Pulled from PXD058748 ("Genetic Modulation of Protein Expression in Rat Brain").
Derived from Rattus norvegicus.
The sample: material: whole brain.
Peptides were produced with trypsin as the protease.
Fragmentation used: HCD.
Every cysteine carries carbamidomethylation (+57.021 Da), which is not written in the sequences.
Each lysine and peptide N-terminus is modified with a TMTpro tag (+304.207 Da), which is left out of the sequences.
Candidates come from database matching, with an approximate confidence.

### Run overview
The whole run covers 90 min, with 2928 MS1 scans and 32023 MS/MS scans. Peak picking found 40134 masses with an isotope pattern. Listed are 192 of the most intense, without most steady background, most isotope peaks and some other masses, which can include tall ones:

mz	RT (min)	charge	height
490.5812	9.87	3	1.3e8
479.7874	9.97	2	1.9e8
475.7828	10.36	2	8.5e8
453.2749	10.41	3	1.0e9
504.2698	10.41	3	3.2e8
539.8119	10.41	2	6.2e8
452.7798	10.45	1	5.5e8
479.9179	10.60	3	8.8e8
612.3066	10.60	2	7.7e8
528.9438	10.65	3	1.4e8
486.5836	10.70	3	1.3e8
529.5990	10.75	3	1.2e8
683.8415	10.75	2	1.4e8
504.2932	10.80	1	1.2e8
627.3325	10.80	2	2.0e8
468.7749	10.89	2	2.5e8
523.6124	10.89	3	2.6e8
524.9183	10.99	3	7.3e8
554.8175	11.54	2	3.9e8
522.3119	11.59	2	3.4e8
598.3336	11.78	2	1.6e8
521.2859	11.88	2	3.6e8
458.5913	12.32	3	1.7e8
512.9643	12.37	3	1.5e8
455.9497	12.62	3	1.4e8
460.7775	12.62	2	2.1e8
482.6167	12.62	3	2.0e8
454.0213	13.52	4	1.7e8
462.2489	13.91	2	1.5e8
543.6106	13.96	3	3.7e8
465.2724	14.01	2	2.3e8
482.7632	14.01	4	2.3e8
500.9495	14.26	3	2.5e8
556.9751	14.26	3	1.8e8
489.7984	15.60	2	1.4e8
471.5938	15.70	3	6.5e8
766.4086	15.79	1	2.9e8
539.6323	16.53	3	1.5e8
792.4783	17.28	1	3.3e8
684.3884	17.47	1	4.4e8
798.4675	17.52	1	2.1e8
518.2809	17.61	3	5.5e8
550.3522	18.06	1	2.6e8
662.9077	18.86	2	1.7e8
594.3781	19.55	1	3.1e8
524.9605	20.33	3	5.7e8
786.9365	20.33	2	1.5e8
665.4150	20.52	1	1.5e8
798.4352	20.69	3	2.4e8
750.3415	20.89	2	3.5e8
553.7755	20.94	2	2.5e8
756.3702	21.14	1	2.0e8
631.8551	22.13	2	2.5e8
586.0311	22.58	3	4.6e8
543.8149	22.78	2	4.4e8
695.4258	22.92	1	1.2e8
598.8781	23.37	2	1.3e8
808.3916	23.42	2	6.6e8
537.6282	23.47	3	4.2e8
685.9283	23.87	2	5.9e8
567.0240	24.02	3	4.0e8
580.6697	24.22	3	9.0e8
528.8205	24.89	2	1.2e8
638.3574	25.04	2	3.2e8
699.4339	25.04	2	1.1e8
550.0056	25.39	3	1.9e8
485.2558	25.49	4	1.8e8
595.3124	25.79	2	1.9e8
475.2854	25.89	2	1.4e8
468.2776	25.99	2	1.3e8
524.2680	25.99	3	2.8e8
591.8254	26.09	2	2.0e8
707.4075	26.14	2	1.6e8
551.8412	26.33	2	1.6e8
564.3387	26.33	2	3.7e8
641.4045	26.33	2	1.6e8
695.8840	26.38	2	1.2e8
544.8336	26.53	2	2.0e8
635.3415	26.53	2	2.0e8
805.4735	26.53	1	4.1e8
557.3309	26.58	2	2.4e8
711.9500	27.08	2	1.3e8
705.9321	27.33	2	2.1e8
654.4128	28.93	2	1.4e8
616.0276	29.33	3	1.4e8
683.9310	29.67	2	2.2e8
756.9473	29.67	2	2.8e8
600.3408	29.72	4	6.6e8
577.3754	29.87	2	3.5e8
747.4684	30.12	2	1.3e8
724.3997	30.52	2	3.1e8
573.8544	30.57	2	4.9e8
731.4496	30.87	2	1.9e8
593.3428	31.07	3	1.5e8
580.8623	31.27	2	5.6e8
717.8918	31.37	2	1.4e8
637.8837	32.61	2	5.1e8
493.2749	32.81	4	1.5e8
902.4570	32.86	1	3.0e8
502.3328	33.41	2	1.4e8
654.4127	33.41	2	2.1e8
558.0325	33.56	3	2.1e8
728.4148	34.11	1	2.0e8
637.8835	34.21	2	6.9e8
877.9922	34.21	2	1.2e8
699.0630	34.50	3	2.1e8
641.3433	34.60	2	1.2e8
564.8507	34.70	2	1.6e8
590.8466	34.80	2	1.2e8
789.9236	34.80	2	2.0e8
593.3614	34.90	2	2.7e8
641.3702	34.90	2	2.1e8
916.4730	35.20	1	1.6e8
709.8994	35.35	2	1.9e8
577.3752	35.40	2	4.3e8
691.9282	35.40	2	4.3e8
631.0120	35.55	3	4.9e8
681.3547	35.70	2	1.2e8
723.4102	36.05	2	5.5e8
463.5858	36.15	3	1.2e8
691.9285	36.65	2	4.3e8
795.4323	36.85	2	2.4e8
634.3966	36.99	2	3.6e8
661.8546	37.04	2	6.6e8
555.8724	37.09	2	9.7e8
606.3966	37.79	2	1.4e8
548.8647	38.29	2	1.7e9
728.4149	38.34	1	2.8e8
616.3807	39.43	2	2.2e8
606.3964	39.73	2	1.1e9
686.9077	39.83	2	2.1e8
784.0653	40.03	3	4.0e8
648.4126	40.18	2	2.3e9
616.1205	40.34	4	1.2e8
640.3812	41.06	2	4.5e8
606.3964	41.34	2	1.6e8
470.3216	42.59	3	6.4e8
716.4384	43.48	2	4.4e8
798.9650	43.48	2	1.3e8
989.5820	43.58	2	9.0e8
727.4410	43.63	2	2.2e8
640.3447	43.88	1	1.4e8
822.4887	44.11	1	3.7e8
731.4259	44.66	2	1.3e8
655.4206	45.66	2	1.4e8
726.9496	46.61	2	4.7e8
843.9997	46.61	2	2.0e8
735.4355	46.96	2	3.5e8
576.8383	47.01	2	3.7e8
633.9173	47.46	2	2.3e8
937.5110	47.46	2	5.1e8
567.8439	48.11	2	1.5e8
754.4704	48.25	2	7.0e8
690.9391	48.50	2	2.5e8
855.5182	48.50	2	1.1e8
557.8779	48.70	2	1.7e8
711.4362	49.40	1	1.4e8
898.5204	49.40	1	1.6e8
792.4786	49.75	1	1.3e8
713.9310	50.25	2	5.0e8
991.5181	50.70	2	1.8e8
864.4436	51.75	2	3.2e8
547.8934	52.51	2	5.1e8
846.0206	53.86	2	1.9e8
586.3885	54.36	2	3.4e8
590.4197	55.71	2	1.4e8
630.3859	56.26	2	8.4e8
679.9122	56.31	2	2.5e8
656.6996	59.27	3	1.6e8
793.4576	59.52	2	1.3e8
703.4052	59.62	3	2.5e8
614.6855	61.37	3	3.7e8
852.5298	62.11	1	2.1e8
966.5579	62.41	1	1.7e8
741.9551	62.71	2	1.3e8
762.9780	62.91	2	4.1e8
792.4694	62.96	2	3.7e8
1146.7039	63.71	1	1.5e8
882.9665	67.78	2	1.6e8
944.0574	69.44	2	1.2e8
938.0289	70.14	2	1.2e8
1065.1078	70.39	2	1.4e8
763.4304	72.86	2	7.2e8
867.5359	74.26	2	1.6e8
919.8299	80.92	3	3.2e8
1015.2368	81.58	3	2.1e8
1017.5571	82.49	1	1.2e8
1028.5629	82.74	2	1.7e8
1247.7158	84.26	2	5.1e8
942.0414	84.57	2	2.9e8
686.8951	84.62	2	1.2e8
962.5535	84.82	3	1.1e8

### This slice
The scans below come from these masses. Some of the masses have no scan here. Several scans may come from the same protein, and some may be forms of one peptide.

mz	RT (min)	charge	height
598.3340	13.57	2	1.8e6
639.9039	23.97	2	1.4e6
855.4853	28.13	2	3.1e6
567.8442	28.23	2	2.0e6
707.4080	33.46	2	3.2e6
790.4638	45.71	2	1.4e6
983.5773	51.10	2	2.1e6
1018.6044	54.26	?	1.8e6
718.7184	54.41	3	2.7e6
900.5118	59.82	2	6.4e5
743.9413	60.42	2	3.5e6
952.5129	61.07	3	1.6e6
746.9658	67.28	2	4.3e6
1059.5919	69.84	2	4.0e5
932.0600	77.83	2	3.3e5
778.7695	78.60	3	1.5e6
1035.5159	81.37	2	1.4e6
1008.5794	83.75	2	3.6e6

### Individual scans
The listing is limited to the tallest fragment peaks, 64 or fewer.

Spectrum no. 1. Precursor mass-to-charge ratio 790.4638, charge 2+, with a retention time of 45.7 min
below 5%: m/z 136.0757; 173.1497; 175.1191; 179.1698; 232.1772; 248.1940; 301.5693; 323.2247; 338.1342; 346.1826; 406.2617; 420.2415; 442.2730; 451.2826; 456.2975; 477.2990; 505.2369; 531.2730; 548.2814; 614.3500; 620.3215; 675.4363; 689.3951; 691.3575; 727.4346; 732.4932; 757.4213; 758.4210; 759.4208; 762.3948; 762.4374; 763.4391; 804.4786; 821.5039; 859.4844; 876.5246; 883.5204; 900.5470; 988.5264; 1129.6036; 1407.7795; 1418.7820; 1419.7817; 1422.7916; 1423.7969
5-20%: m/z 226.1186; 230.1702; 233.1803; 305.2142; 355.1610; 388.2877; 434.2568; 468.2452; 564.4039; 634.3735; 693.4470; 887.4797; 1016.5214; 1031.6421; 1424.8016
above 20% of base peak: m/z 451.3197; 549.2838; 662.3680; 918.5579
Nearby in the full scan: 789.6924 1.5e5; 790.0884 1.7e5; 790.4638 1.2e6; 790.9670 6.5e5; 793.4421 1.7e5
Possible identities:
* EDLPQELK, secure
From: Tyrosine-protein kinase Fer (Fer, P09760)
Ion assignments:
549.2838 b2
451.3197 y1
662.3680 b3
918.5579 y5
564.4039 y2
434.2568 b1
305.2142 tag ion
355.1610 internal PQE
1016.5214 b6
1031.6421 y6
693.4470 y3
226.1186 internal PQ
634.3735 a3
468.2452 internal LPQE
887.4797 b5
406.2617 a1
759.4208 b4
675.4363 y3-H2O
804.4786 y4-NH3
1129.6036 b7
900.5470 y5-H2O
821.5039 y4
988.5264 a6
531.2730 b2-H2O
859.4844 a5

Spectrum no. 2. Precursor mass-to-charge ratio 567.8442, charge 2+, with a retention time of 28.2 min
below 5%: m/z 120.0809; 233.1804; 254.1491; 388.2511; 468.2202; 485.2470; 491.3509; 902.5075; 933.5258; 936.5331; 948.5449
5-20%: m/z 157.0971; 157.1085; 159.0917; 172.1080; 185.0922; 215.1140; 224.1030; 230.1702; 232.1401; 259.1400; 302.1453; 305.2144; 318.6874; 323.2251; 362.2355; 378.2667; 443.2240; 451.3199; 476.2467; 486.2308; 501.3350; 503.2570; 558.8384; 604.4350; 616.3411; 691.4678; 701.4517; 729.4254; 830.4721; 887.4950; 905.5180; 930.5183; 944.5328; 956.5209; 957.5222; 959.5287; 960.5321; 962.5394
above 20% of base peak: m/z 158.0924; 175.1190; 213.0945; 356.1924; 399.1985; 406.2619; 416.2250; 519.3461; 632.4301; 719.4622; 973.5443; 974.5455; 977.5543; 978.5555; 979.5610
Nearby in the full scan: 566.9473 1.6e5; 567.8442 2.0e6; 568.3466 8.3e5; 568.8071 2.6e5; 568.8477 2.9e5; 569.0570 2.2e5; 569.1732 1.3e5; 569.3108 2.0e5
Possible identities:
* TLLSPSGR, secure
From: Cyclin-dependent kinase-like 5 (Cdkl5, A0ABK0LP10)
Ion assignments:
175.1190 y1
632.4301 b3
519.3461 b2
399.1985 y4-NH3
416.2250 y4
406.2619 b1
719.4622 b4
158.0924 y1-NH3
503.2570 y5
486.2308 y5-NH3
729.4254 y7
616.3411 y6
305.2144 tag ion
701.4517 b4-H2O
604.4350 a3
232.1401 y2
558.8384 prec-H2O++
302.1453 y3-NH3
501.3350 b2-H2O
378.2667 a1
215.1140 y2-NH3
157.1085 y1-H2O
691.4678 a4
485.2470 y5-H2O
491.3509 a2

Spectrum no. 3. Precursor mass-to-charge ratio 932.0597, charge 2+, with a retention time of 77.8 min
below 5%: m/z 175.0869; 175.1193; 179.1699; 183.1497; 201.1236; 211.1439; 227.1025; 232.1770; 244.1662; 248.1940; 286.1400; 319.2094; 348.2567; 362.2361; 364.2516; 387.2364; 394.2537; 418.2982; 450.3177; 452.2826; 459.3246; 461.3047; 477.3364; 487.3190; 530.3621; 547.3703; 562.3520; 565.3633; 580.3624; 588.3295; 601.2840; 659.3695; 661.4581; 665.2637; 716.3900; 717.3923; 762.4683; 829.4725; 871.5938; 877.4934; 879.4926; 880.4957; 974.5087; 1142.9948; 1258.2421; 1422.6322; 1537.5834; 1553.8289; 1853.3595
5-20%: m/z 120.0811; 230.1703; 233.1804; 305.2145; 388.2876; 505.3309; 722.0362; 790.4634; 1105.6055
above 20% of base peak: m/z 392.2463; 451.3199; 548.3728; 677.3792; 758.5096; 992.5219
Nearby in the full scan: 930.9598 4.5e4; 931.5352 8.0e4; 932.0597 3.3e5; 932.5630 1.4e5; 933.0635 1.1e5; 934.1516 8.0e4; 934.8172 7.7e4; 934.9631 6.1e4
Possible identities:
* SLGDISDIPLPK, secure
From: Unk like zinc finger (Unkl, D4A3S7)
Ion assignments:
548.3728 y2
992.5219 b7
677.3792 b4
758.5096 y4
451.3199 y1
392.2463 b1
305.2145 tag ion
1105.6055 b8
790.4634 b5
505.3309 b2
974.5087 b7-H2O
877.4934 b6
562.3520 b3
661.4581 y3
477.3364 a2
364.2516 a1
871.5938 y5
286.1400 internal LGD
487.3190 b2-H2O
762.4683 a5
211.1439 internal IP
183.1497 internal IP-CO
530.3621 y2-H2O
659.3695 b4-H2O
201.1236 internal IS

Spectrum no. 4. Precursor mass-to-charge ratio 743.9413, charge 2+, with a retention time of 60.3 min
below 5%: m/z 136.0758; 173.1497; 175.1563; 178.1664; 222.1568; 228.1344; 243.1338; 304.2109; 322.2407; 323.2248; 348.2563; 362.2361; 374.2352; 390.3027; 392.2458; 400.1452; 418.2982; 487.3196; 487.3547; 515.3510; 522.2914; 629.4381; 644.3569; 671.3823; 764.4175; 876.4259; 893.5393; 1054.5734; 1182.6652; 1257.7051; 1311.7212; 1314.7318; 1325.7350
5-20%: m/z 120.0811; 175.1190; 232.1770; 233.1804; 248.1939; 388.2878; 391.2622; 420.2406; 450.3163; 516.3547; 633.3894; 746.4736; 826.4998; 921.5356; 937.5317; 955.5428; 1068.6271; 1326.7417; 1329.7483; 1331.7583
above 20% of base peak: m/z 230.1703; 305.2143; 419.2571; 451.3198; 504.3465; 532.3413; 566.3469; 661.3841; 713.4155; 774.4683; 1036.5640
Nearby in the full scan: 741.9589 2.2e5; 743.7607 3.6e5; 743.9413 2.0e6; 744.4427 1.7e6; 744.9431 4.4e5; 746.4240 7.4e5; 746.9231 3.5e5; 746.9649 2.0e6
Possible identities:
* NIELFDK, secure
From: BTB/POZ domain-containing adapter for CUL3-mediated RhoA degradation protein 3 (Kctd10, Q7TPL3) (or a close relative)
Ion assignments:
451.3198 y1
419.2571 b1
661.3841 b3
774.4683 b4
532.3413 b2
305.2143 tag ion
566.3469 y2
713.4155 y3
1036.5640 b6
504.3465 a2
826.4998 y4
391.2622 a1
921.5356 b5
633.3894 a3
955.5428 y5
120.0811 imm(F)
746.4736 a4
937.5317 y5-H2O
1068.6271 y6
893.5393 a5
243.1338 internal IE
644.3569 b3-NH3

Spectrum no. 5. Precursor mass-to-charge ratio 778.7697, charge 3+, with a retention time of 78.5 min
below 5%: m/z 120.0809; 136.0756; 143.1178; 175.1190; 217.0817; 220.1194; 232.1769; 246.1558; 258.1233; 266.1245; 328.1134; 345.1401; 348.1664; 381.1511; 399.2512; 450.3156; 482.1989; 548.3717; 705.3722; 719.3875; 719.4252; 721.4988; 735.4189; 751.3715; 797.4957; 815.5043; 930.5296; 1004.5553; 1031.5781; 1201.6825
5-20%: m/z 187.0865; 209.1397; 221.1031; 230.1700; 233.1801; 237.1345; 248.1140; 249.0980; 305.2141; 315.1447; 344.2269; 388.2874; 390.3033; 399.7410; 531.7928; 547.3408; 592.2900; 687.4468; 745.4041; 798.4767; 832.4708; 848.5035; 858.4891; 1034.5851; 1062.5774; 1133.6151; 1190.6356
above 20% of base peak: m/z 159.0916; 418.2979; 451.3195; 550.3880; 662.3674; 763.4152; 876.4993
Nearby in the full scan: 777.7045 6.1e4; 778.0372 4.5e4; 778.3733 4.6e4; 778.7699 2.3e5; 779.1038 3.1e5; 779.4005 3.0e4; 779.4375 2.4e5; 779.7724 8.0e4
Possible identities:
* LEDTLWAGLTDQHVK, secure
From: 3-ketoacyl-CoA thiolase, mitochondrial (Acaa2, P13437)
Ion assignments:
451.3195 y1
159.0916 imm(W)
550.3880 y2
876.4993 b5
763.4152 b4
662.3674 b3
418.2979 b1
687.4468 y3
305.2141 tag ion
745.4041 b4-H2O
547.3408 b2
848.5035 a5
858.4891 b5-H2O
798.4767 y4-NH3
237.1345 internal HV
1062.5774 b6
315.1447 internal WAG
1190.6356 b8
390.3033 a1
209.1397 internal HV-CO
1133.6151 b7
344.2269 y3++
399.7410 y4-NH3++
1034.5851 a6
381.1511 internal DQH
1031.5781 y6
797.4957 y4-H2O
482.1989 internal TDQH
1201.6825 y8
258.1233 internal WA
930.5296 y5
345.1401 internal TDQ
217.0817 internal DT
266.1245 internal QH
735.4189 a4
815.5043 y4

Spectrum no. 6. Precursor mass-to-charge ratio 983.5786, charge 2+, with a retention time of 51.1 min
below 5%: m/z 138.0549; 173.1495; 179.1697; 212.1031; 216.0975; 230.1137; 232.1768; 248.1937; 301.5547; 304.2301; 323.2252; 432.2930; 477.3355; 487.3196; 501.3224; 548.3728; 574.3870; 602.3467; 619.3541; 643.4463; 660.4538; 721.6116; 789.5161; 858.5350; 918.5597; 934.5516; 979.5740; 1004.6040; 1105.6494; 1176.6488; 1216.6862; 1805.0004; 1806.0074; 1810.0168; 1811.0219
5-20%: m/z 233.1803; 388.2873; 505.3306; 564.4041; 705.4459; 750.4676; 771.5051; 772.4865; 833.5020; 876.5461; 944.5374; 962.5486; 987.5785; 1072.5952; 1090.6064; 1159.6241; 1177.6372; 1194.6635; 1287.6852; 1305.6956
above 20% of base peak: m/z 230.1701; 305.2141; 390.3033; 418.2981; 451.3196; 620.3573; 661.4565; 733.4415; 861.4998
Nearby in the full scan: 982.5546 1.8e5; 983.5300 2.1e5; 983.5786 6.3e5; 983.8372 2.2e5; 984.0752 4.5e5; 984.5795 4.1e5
Possible identities:
* LSDLQTQSQPLK, secure
From: Cyclin-dependent kinase-like 5 (Cdkl5, A0ABK0LP10)
Ion assignments:
661.4565 y3
620.3573 b3
451.3196 y1
418.2981 b1
861.4998 b5
305.2141 tag ion
390.3033 a1
733.4415 b4
505.3306 b2
1090.6064 b7
876.5461 y5
772.4865 y4-NH3
1305.6956 b9
564.4041 y2
1287.6852 b9-H2O
1072.5952 b7-H2O
962.5486 b6
1177.6372 b8
705.4459 a4
944.5374 b6-H2O
833.5020 a5
771.5051 y4-H2O
1159.6241 b8-H2O
987.5785 y6-NH3
1105.6494 y7
602.3467 b3-H2O
934.5516 a6
1004.6040 y6
212.1031 internal QT-H2O
230.1137 internal QT
643.4463 y3-H2O
1216.6862 y8-NH3
477.3355 a2
487.3196 b2-H2O
858.5350 y5-H2O
789.5161 y4
216.0975 internal QS

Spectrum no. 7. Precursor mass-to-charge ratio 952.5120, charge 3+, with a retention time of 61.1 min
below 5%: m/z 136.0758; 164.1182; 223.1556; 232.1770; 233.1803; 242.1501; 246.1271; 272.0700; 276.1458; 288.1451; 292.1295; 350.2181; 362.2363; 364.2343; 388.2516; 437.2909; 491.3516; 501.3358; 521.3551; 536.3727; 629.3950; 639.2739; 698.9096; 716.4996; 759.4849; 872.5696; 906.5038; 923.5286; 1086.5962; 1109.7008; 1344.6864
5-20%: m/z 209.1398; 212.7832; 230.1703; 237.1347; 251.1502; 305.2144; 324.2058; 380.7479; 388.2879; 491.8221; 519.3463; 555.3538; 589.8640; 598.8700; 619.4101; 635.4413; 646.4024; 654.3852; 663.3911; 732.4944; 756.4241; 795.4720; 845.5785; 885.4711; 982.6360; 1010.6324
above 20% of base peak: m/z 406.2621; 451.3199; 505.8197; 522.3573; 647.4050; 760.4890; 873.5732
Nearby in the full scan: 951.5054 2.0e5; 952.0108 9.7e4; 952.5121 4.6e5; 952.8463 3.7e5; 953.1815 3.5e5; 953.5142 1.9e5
Possible identities:
* TLQIIHVSEADSGNYQCIAK, secure
From: RCG62174, isoform CRA_b (rCG_62174, A6HBE8)
Ion assignments:
760.4890 b4
647.4050 b3
873.5732 b5
522.3573 y2
505.8197 b6++
451.3199 y1
406.2621 b1
795.4720 y4
519.3463 b2
635.4413 y3
1010.6324 b6
732.4944 a4
237.1347 internal HV
305.2144 tag ion
209.1398 internal HV-CO
555.3538 b7++
756.4241 b11++
654.3852 b9-H2O++
885.4711 b14++
619.4101 a3
845.5785 a5
589.8640 b8-H2O++
598.8700 b8++
982.6360 a6
663.3911 b9++
251.1502 internal IH
923.5286 y5
136.0758 imm(Y)
906.5038 y5-NH3
698.9096 b10++
1109.7008 b7
1086.5962 y6
223.1556 internal IH-CO
350.2181 internal IHV
491.3516 a2
501.3358 b2-H2O
1344.6864 y9
364.2343 internal IIH
292.1295 internal YQ
242.1501 internal LQ
629.3950 b3-H2O

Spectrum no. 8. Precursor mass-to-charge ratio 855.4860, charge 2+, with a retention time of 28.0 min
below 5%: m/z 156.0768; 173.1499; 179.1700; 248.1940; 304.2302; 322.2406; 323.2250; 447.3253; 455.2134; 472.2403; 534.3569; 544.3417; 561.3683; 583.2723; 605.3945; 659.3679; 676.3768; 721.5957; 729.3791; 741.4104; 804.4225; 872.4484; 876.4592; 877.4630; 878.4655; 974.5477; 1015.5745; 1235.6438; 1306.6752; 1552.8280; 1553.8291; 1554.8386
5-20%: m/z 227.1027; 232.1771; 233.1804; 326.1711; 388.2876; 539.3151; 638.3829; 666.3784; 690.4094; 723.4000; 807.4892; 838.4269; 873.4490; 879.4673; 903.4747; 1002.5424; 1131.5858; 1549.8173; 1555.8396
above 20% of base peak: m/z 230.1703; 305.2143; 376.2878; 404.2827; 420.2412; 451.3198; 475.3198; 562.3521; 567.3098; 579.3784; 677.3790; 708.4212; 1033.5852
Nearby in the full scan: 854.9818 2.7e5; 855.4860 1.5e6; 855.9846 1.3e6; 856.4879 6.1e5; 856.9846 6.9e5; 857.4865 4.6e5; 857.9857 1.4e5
Possible identities:
* VASDPEVEQK, secure
From: Anillin, actin binding protein (Anln, A0A8I6AE50)
Ion assignments:
677.3790 b4
404.2827 b1
1033.5852 y6
305.2143 tag ion
451.3198 y1
376.2878 a1
562.3521 b3
579.3784 y2
475.3198 b2
708.4212 y3
807.4892 y4
903.4747 b6
227.1027 internal PE
690.4094 y3-H2O
1002.5424 b7
1131.5858 b8
326.1711 internal PEV
1306.6752 y9
534.3569 a3
659.3679 b4-H2O
561.3683 y2-H2O
455.2134 internal PEVE
1235.6438 y8
583.2723 internal PEVEQ
974.5477 a7
447.3253 a2
544.3417 b3-H2O
1015.5745 y6-H2O

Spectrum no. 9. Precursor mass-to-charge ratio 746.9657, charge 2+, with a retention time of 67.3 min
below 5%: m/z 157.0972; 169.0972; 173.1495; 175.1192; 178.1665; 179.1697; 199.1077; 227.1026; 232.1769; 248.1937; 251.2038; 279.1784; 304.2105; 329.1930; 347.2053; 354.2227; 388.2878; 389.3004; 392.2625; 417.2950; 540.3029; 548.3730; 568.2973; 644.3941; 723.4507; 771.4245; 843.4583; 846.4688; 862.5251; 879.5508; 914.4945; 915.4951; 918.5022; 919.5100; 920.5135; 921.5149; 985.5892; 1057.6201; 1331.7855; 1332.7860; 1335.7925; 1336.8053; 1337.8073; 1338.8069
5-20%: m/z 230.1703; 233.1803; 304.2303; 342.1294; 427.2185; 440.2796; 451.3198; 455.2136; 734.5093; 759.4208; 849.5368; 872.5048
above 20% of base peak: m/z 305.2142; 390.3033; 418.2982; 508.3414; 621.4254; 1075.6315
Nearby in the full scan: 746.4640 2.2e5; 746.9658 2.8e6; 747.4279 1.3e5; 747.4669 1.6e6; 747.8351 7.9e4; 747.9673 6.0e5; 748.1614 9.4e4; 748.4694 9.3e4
Possible identities:
* IPEDILGK, uncertain
* LPEDILGK, uncertain
From: Dual specificity mitogen-activated protein kinase kinase 2 (Map2k2, P36506) (or a close relative)
Ion assignments, taking the likeliest candidate:
418.2982 b1
390.3033 a1
305.2142 tag ion
508.3414 y2
1075.6315 y7
621.4254 y3
342.1294 internal PED
451.3198 y1
734.5093 y4
759.4208 b4
455.2136 internal PEDI
872.5048 b5
849.5368 y5
227.1026 internal PE
568.2973 internal PEDIL
985.5892 b6
199.1077 internal PE-CO
644.3941 b3
1057.6201 y7-H2O

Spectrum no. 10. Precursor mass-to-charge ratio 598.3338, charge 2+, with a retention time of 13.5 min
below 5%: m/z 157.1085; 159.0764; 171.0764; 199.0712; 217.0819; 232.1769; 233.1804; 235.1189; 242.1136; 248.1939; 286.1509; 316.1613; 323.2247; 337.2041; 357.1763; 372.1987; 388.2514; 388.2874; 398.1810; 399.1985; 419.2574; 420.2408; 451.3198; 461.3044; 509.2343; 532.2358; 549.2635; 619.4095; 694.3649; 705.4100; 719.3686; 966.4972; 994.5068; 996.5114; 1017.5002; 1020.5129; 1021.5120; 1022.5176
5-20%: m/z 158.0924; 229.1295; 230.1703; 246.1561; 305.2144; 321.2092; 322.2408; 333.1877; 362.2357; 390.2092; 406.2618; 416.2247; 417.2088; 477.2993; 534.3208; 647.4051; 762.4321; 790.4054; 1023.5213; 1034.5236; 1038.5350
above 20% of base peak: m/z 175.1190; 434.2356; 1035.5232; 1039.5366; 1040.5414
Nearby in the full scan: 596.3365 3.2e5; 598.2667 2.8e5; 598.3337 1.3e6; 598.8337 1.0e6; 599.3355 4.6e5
Possible identities:
* TAGLDTSAR, secure
From: Contactin-2 (Cntn2, P22063)
Ion assignments:
434.2356 y4
175.1190 y1
762.4321 b5
534.3208 b3
158.0924 y1-NH3
406.2618 b1
229.1295 y2-NH3
647.4051 b4
305.2144 tag ion
790.4054 y8
416.2247 y4-H2O
477.2993 b2
246.1561 y2
333.1877 y3
417.2088 y4-NH3
316.1613 y3-NH3
532.2358 y5-NH3
159.0764 internal SA
719.3686 y7
619.4095 a4
549.2635 y5
157.1085 y1-H2O
217.0819 internal DT
199.0712 internal DT-H2O
357.1763 internal AGLD

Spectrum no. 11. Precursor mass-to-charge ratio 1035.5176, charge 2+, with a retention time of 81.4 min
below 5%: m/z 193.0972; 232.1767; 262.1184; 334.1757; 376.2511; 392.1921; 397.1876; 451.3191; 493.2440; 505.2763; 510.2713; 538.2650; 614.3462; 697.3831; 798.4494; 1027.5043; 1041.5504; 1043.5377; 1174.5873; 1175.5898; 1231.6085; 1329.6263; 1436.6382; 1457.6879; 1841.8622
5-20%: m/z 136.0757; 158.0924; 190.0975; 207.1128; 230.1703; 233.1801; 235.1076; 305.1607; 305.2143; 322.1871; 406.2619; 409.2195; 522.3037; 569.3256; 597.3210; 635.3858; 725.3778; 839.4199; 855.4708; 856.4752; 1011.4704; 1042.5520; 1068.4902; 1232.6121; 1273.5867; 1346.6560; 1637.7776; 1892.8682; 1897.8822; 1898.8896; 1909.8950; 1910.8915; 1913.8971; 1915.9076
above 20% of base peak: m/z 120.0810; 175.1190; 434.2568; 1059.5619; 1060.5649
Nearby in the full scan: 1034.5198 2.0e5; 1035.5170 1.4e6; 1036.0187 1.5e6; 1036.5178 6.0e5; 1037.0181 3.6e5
Possible identities:
* EYQNGDGFGYLLSFR, secure
From: Contactin-2 (Cntn2, P22063)
Ion assignments:
1059.5619 y9
434.2568 b1
175.1190 y1
120.0810 imm(F)
136.0757 imm(Y)
406.2619 a1
597.3210 b2
725.3778 b3
305.2143 tag ion
409.2195 y3
207.1128 internal SF-CO
158.0924 y1-NH3
1011.4704 b6
522.3037 y4
569.3256 a2
305.1607 y2-NH3
1068.4902 b7
1232.6121 y11 13C
839.4199 b4
856.4752 y7 13C
855.4708 y7
635.3858 y5
322.1871 y2
235.1076 internal SF
334.1757 internal GYL
1231.6085 y11
505.2763 y4-NH3
1041.5504 y9-H2O
798.4494 y6
392.1921 y3-NH3
697.3831 a3
1175.5898 y10 13C
262.1184 internal GFG
1174.5873 y10

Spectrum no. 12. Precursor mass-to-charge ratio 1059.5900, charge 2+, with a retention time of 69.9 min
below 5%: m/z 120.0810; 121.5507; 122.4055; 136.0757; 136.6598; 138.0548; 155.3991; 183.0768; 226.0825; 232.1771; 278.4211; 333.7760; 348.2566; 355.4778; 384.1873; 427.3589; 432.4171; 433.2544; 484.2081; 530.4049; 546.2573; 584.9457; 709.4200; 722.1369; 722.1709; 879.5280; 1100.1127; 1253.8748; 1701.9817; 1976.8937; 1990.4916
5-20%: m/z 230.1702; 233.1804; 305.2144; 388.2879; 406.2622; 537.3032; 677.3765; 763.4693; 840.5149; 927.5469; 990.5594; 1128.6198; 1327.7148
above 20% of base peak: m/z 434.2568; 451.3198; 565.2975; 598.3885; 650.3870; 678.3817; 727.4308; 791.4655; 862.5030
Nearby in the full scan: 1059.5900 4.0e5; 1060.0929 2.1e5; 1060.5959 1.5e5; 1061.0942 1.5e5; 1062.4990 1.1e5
Possible identities:
* EMLIAQNSSLEFK, secure
From: Required for meiotic nuclear division 5 homolog A (Rmnd5a, A0ABK0M194)
Ion assignments:
678.3817 b3
565.2975 b2
434.2568 b1
791.4655 b4
451.3198 y1
598.3885 y2
862.5030 b5
727.4308 y3
650.3870 a3
305.2144 tag ion
537.3032 a2
406.2622 a1
840.5149 y4
763.4693 a4
1327.7148 y9
990.5594 b6
927.5469 y5
1128.6198 y7
709.4200 y3-H2O
120.0810 imm(F)

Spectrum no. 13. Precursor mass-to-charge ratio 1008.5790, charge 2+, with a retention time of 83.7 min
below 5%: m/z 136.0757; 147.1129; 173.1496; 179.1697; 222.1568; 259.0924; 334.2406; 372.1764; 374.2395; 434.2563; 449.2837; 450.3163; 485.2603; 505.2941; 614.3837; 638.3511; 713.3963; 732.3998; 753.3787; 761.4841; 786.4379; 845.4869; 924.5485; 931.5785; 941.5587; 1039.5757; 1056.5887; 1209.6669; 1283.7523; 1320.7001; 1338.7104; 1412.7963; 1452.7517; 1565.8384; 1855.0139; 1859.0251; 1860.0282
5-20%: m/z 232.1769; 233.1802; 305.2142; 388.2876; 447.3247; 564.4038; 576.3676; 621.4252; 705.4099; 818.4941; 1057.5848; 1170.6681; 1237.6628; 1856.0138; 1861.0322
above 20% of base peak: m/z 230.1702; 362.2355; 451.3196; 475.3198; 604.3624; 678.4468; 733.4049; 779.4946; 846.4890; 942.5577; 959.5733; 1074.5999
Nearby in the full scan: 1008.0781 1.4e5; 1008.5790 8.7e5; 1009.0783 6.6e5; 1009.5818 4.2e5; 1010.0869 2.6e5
Possible identities:
* GLEELIDYTGGLK, secure
From: Required for meiotic nuclear division 5 homolog A (Rmnd5a, A0ABK0M194)
Ion assignments:
733.4049 b4
451.3196 y1
846.4890 b5
1074.5999 b7
604.3624 b3
362.2355 b1
678.4468 y4
942.5577 y6
475.3198 b2
959.5733 b6
779.4946 y5
1057.5848 y7
621.4252 y3
305.2142 tag ion
447.3247 a2
705.4099 a4
818.4941 a5
564.4038 y2
576.3676 a3
1170.6681 y8
1237.6628 b8
1452.7517 b11
931.5785 a6
1338.7104 b9
372.1764 internal LEE
1283.7523 y9
334.2406 a1
1209.6669 a8
136.0757 imm(Y)
924.5485 y6-H2O
1565.8384 b12
761.4841 y5-H2O
1056.5887 b7-H2O
1320.7001 b9-H2O
1412.7963 y10
259.0924 internal EE
485.2603 internal LEEL
941.5587 b6-H2O
1039.5757 y7-H2O

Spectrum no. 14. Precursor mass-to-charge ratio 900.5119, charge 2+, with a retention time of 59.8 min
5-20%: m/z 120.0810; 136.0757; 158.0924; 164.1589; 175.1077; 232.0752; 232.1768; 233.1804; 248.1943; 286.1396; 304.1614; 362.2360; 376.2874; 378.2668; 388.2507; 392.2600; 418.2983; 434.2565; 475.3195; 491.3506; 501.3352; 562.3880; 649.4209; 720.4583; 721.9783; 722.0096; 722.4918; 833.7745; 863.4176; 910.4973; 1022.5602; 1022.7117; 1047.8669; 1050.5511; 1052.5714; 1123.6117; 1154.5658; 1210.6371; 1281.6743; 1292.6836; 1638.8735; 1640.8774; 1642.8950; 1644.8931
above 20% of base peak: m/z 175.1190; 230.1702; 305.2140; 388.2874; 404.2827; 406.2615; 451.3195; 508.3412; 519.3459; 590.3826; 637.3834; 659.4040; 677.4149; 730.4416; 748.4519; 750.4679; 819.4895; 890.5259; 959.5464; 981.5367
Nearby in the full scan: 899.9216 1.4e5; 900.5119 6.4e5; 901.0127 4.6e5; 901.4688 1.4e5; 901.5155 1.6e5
Possible identities:
* TLASAAACLEGK, secure
From: BRCA1-associated protein (Brap, A6J1D1)
Ion assignments:
508.3412 y2
406.2615 b1
519.3459 b2
305.2140 tag ion
451.3195 y1
590.3826 b3
819.4895 b6
677.4149 b4
890.5259 b7
748.4519 b5
637.3834 y3
750.4679 y4
981.5367 y6
730.4416 b5-H2O
659.4040 b4-H2O
501.3352 b2-H2O
491.3506 a2
1050.5511 b8
910.4973 y5
1022.5602 a8
1210.6371 y9
1281.6743 y10
378.2668 a1
1052.5714 y7
1292.6836 b10
649.4209 a4
720.4583 a5
562.3880 a3
1123.6117 y8
232.0752 internal AC

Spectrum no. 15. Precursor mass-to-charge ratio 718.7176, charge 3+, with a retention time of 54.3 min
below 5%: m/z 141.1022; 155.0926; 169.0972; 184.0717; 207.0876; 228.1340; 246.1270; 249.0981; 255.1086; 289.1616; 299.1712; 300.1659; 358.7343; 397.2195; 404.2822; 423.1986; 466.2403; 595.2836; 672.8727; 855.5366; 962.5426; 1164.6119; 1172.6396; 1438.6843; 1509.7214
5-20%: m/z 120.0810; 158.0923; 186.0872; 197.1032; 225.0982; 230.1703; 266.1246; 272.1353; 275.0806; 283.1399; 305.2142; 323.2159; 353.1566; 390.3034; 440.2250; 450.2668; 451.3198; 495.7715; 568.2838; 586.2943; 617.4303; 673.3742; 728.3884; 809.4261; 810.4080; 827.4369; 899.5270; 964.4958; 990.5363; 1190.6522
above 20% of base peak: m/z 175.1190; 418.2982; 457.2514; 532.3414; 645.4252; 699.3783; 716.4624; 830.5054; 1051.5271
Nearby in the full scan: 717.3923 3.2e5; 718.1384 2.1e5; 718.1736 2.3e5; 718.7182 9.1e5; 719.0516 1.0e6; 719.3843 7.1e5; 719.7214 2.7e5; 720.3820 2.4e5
Possible identities:
* INLANCISHQIEPANR, secure
From: Anillin, actin binding protein (Anln, A0A8I6AE50)
Ion assignments:
457.2514 y4
532.3414 b2
645.4252 b3
716.4624 b4
699.3783 y6
1051.5271 y9
418.2982 b1
175.1190 y1
830.5054 b5
827.4369 y7
440.2250 y4-NH3
225.0982 internal SH
964.4958 y8
586.2943 y5
305.2142 tag ion
390.3034 a1
990.5363 b6
810.4080 y7-NH3
353.1566 internal SHQ
272.1353 y2-NH3
809.4261 y7-H2O
158.0923 y1-NH3
266.1246 internal HQ
617.4303 a3
186.0872 internal AN
728.3884 b10++
1190.6522 b8
197.1032 internal SH-CO
568.2838 y5-H2O
283.1399 internal PAN
275.0806 internal NC
1164.6119 y10
169.0972 internal PA
289.1616 y2
962.5426 a6
1438.6843 y12
1172.6396 b8-H2O
207.0876 internal SH-H2O
1509.7214 y13
228.1340 internal NL
466.2403 internal ISHQ
141.1022 internal PA-CO
299.1712 internal NLA

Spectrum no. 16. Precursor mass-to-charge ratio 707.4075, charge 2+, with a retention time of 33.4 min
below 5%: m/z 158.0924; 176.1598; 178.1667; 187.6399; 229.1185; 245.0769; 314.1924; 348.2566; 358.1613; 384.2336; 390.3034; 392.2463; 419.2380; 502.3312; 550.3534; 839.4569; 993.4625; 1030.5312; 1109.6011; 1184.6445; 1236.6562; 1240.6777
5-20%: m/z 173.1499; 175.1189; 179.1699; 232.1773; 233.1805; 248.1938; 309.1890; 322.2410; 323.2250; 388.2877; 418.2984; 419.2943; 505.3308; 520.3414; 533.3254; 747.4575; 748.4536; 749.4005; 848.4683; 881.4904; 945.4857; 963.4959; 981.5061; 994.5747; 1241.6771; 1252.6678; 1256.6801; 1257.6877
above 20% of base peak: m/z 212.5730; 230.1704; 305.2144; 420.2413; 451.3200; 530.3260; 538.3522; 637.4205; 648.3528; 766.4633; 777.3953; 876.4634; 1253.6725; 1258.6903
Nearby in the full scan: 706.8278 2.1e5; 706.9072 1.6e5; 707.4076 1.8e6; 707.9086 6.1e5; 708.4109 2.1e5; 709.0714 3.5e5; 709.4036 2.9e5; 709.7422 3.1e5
Possible identities:
* DLDEVSK, secure
From: SLIT and NTRK-like family, member 5 (Slitrk5, M0R9U3)
Ion assignments:
420.2413 b1
648.3528 b3
777.3953 b4
538.3522 y2
451.3200 y1
876.4634 b5
305.2144 tag ion
766.4633 y4
637.4205 y3
533.3254 b2
994.5747 y6
749.4005 a4
848.4683 a5
963.4959 b6
748.4536 y4-H2O
881.4904 y5
505.3308 a2
945.4857 b6-H2O
520.3414 y2-H2O
229.1185 internal LD
358.1613 internal LDE
392.2463 a1
245.0769 internal DE

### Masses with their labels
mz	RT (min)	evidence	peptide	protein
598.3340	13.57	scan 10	TAGLDTSAR	Cntn2
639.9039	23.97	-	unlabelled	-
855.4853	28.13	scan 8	VASDPEVEQK	Anln
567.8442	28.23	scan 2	TLLSPSGR	Cdkl5
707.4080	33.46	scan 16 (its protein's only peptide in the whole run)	DLDEVSK	Slitrk5 (rests on one peptide)
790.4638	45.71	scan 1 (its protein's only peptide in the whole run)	EDLPQELK	Fer (rests on one peptide)
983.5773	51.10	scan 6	LSDLQTQSQPLK	Cdkl5
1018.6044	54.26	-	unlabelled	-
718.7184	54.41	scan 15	INLANCISHQIEPANR	Anln
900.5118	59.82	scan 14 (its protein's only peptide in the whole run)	TLASAAACLEGK	Brap (rests on one peptide)
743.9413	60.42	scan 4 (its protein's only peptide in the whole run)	NIELFDK	Kctd10 (or a close relative) (rests on one peptide)
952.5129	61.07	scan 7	TLQIIHVSEADSGNYQCIAK	RCG62174, isoform CRA_b (A6HBE8)
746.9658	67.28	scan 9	IPEDILGK (I or L uncertain)	Map2k2 (or a close relative)
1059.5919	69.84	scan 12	EMLIAQNSSLEFK	Rmnd5a
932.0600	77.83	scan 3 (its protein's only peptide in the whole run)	SLGDISDIPLPK	Unkl (rests on one peptide)
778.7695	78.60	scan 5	LEDTLWAGLTDQHVK	Acaa2
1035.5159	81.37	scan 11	EYQNGDGFGYLLSFR	Cntn2
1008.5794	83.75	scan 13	GLEELIDYTGGLK	Rmnd5a

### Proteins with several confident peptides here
- Scans 2 and 6: 2 peptides of Cyclin-dependent kinase-like 5 (Cdkl5, A0ABK0LP10). These scans cover residues 540-547 and 867-878 of its 1001 residues.
- Scans 8 and 15: 2 peptides of Anillin, actin binding protein (Anln, A0A8I6AE50). These scans cover residues 524-533 and 1042-1057 of its 1134 residues.
- Scans 10 and 11: 2 peptides of Contactin-2 (Cntn2, P22063). These scans cover residues 739-753 and 868-876 of its 1040 residues.
- Scans 12 and 13: 2 peptides of Required for meiotic nuclear division 5 homolog A (Rmnd5a, A0ABK0M194). These scans cover residues 28-40 and 181-193 of its 391 residues.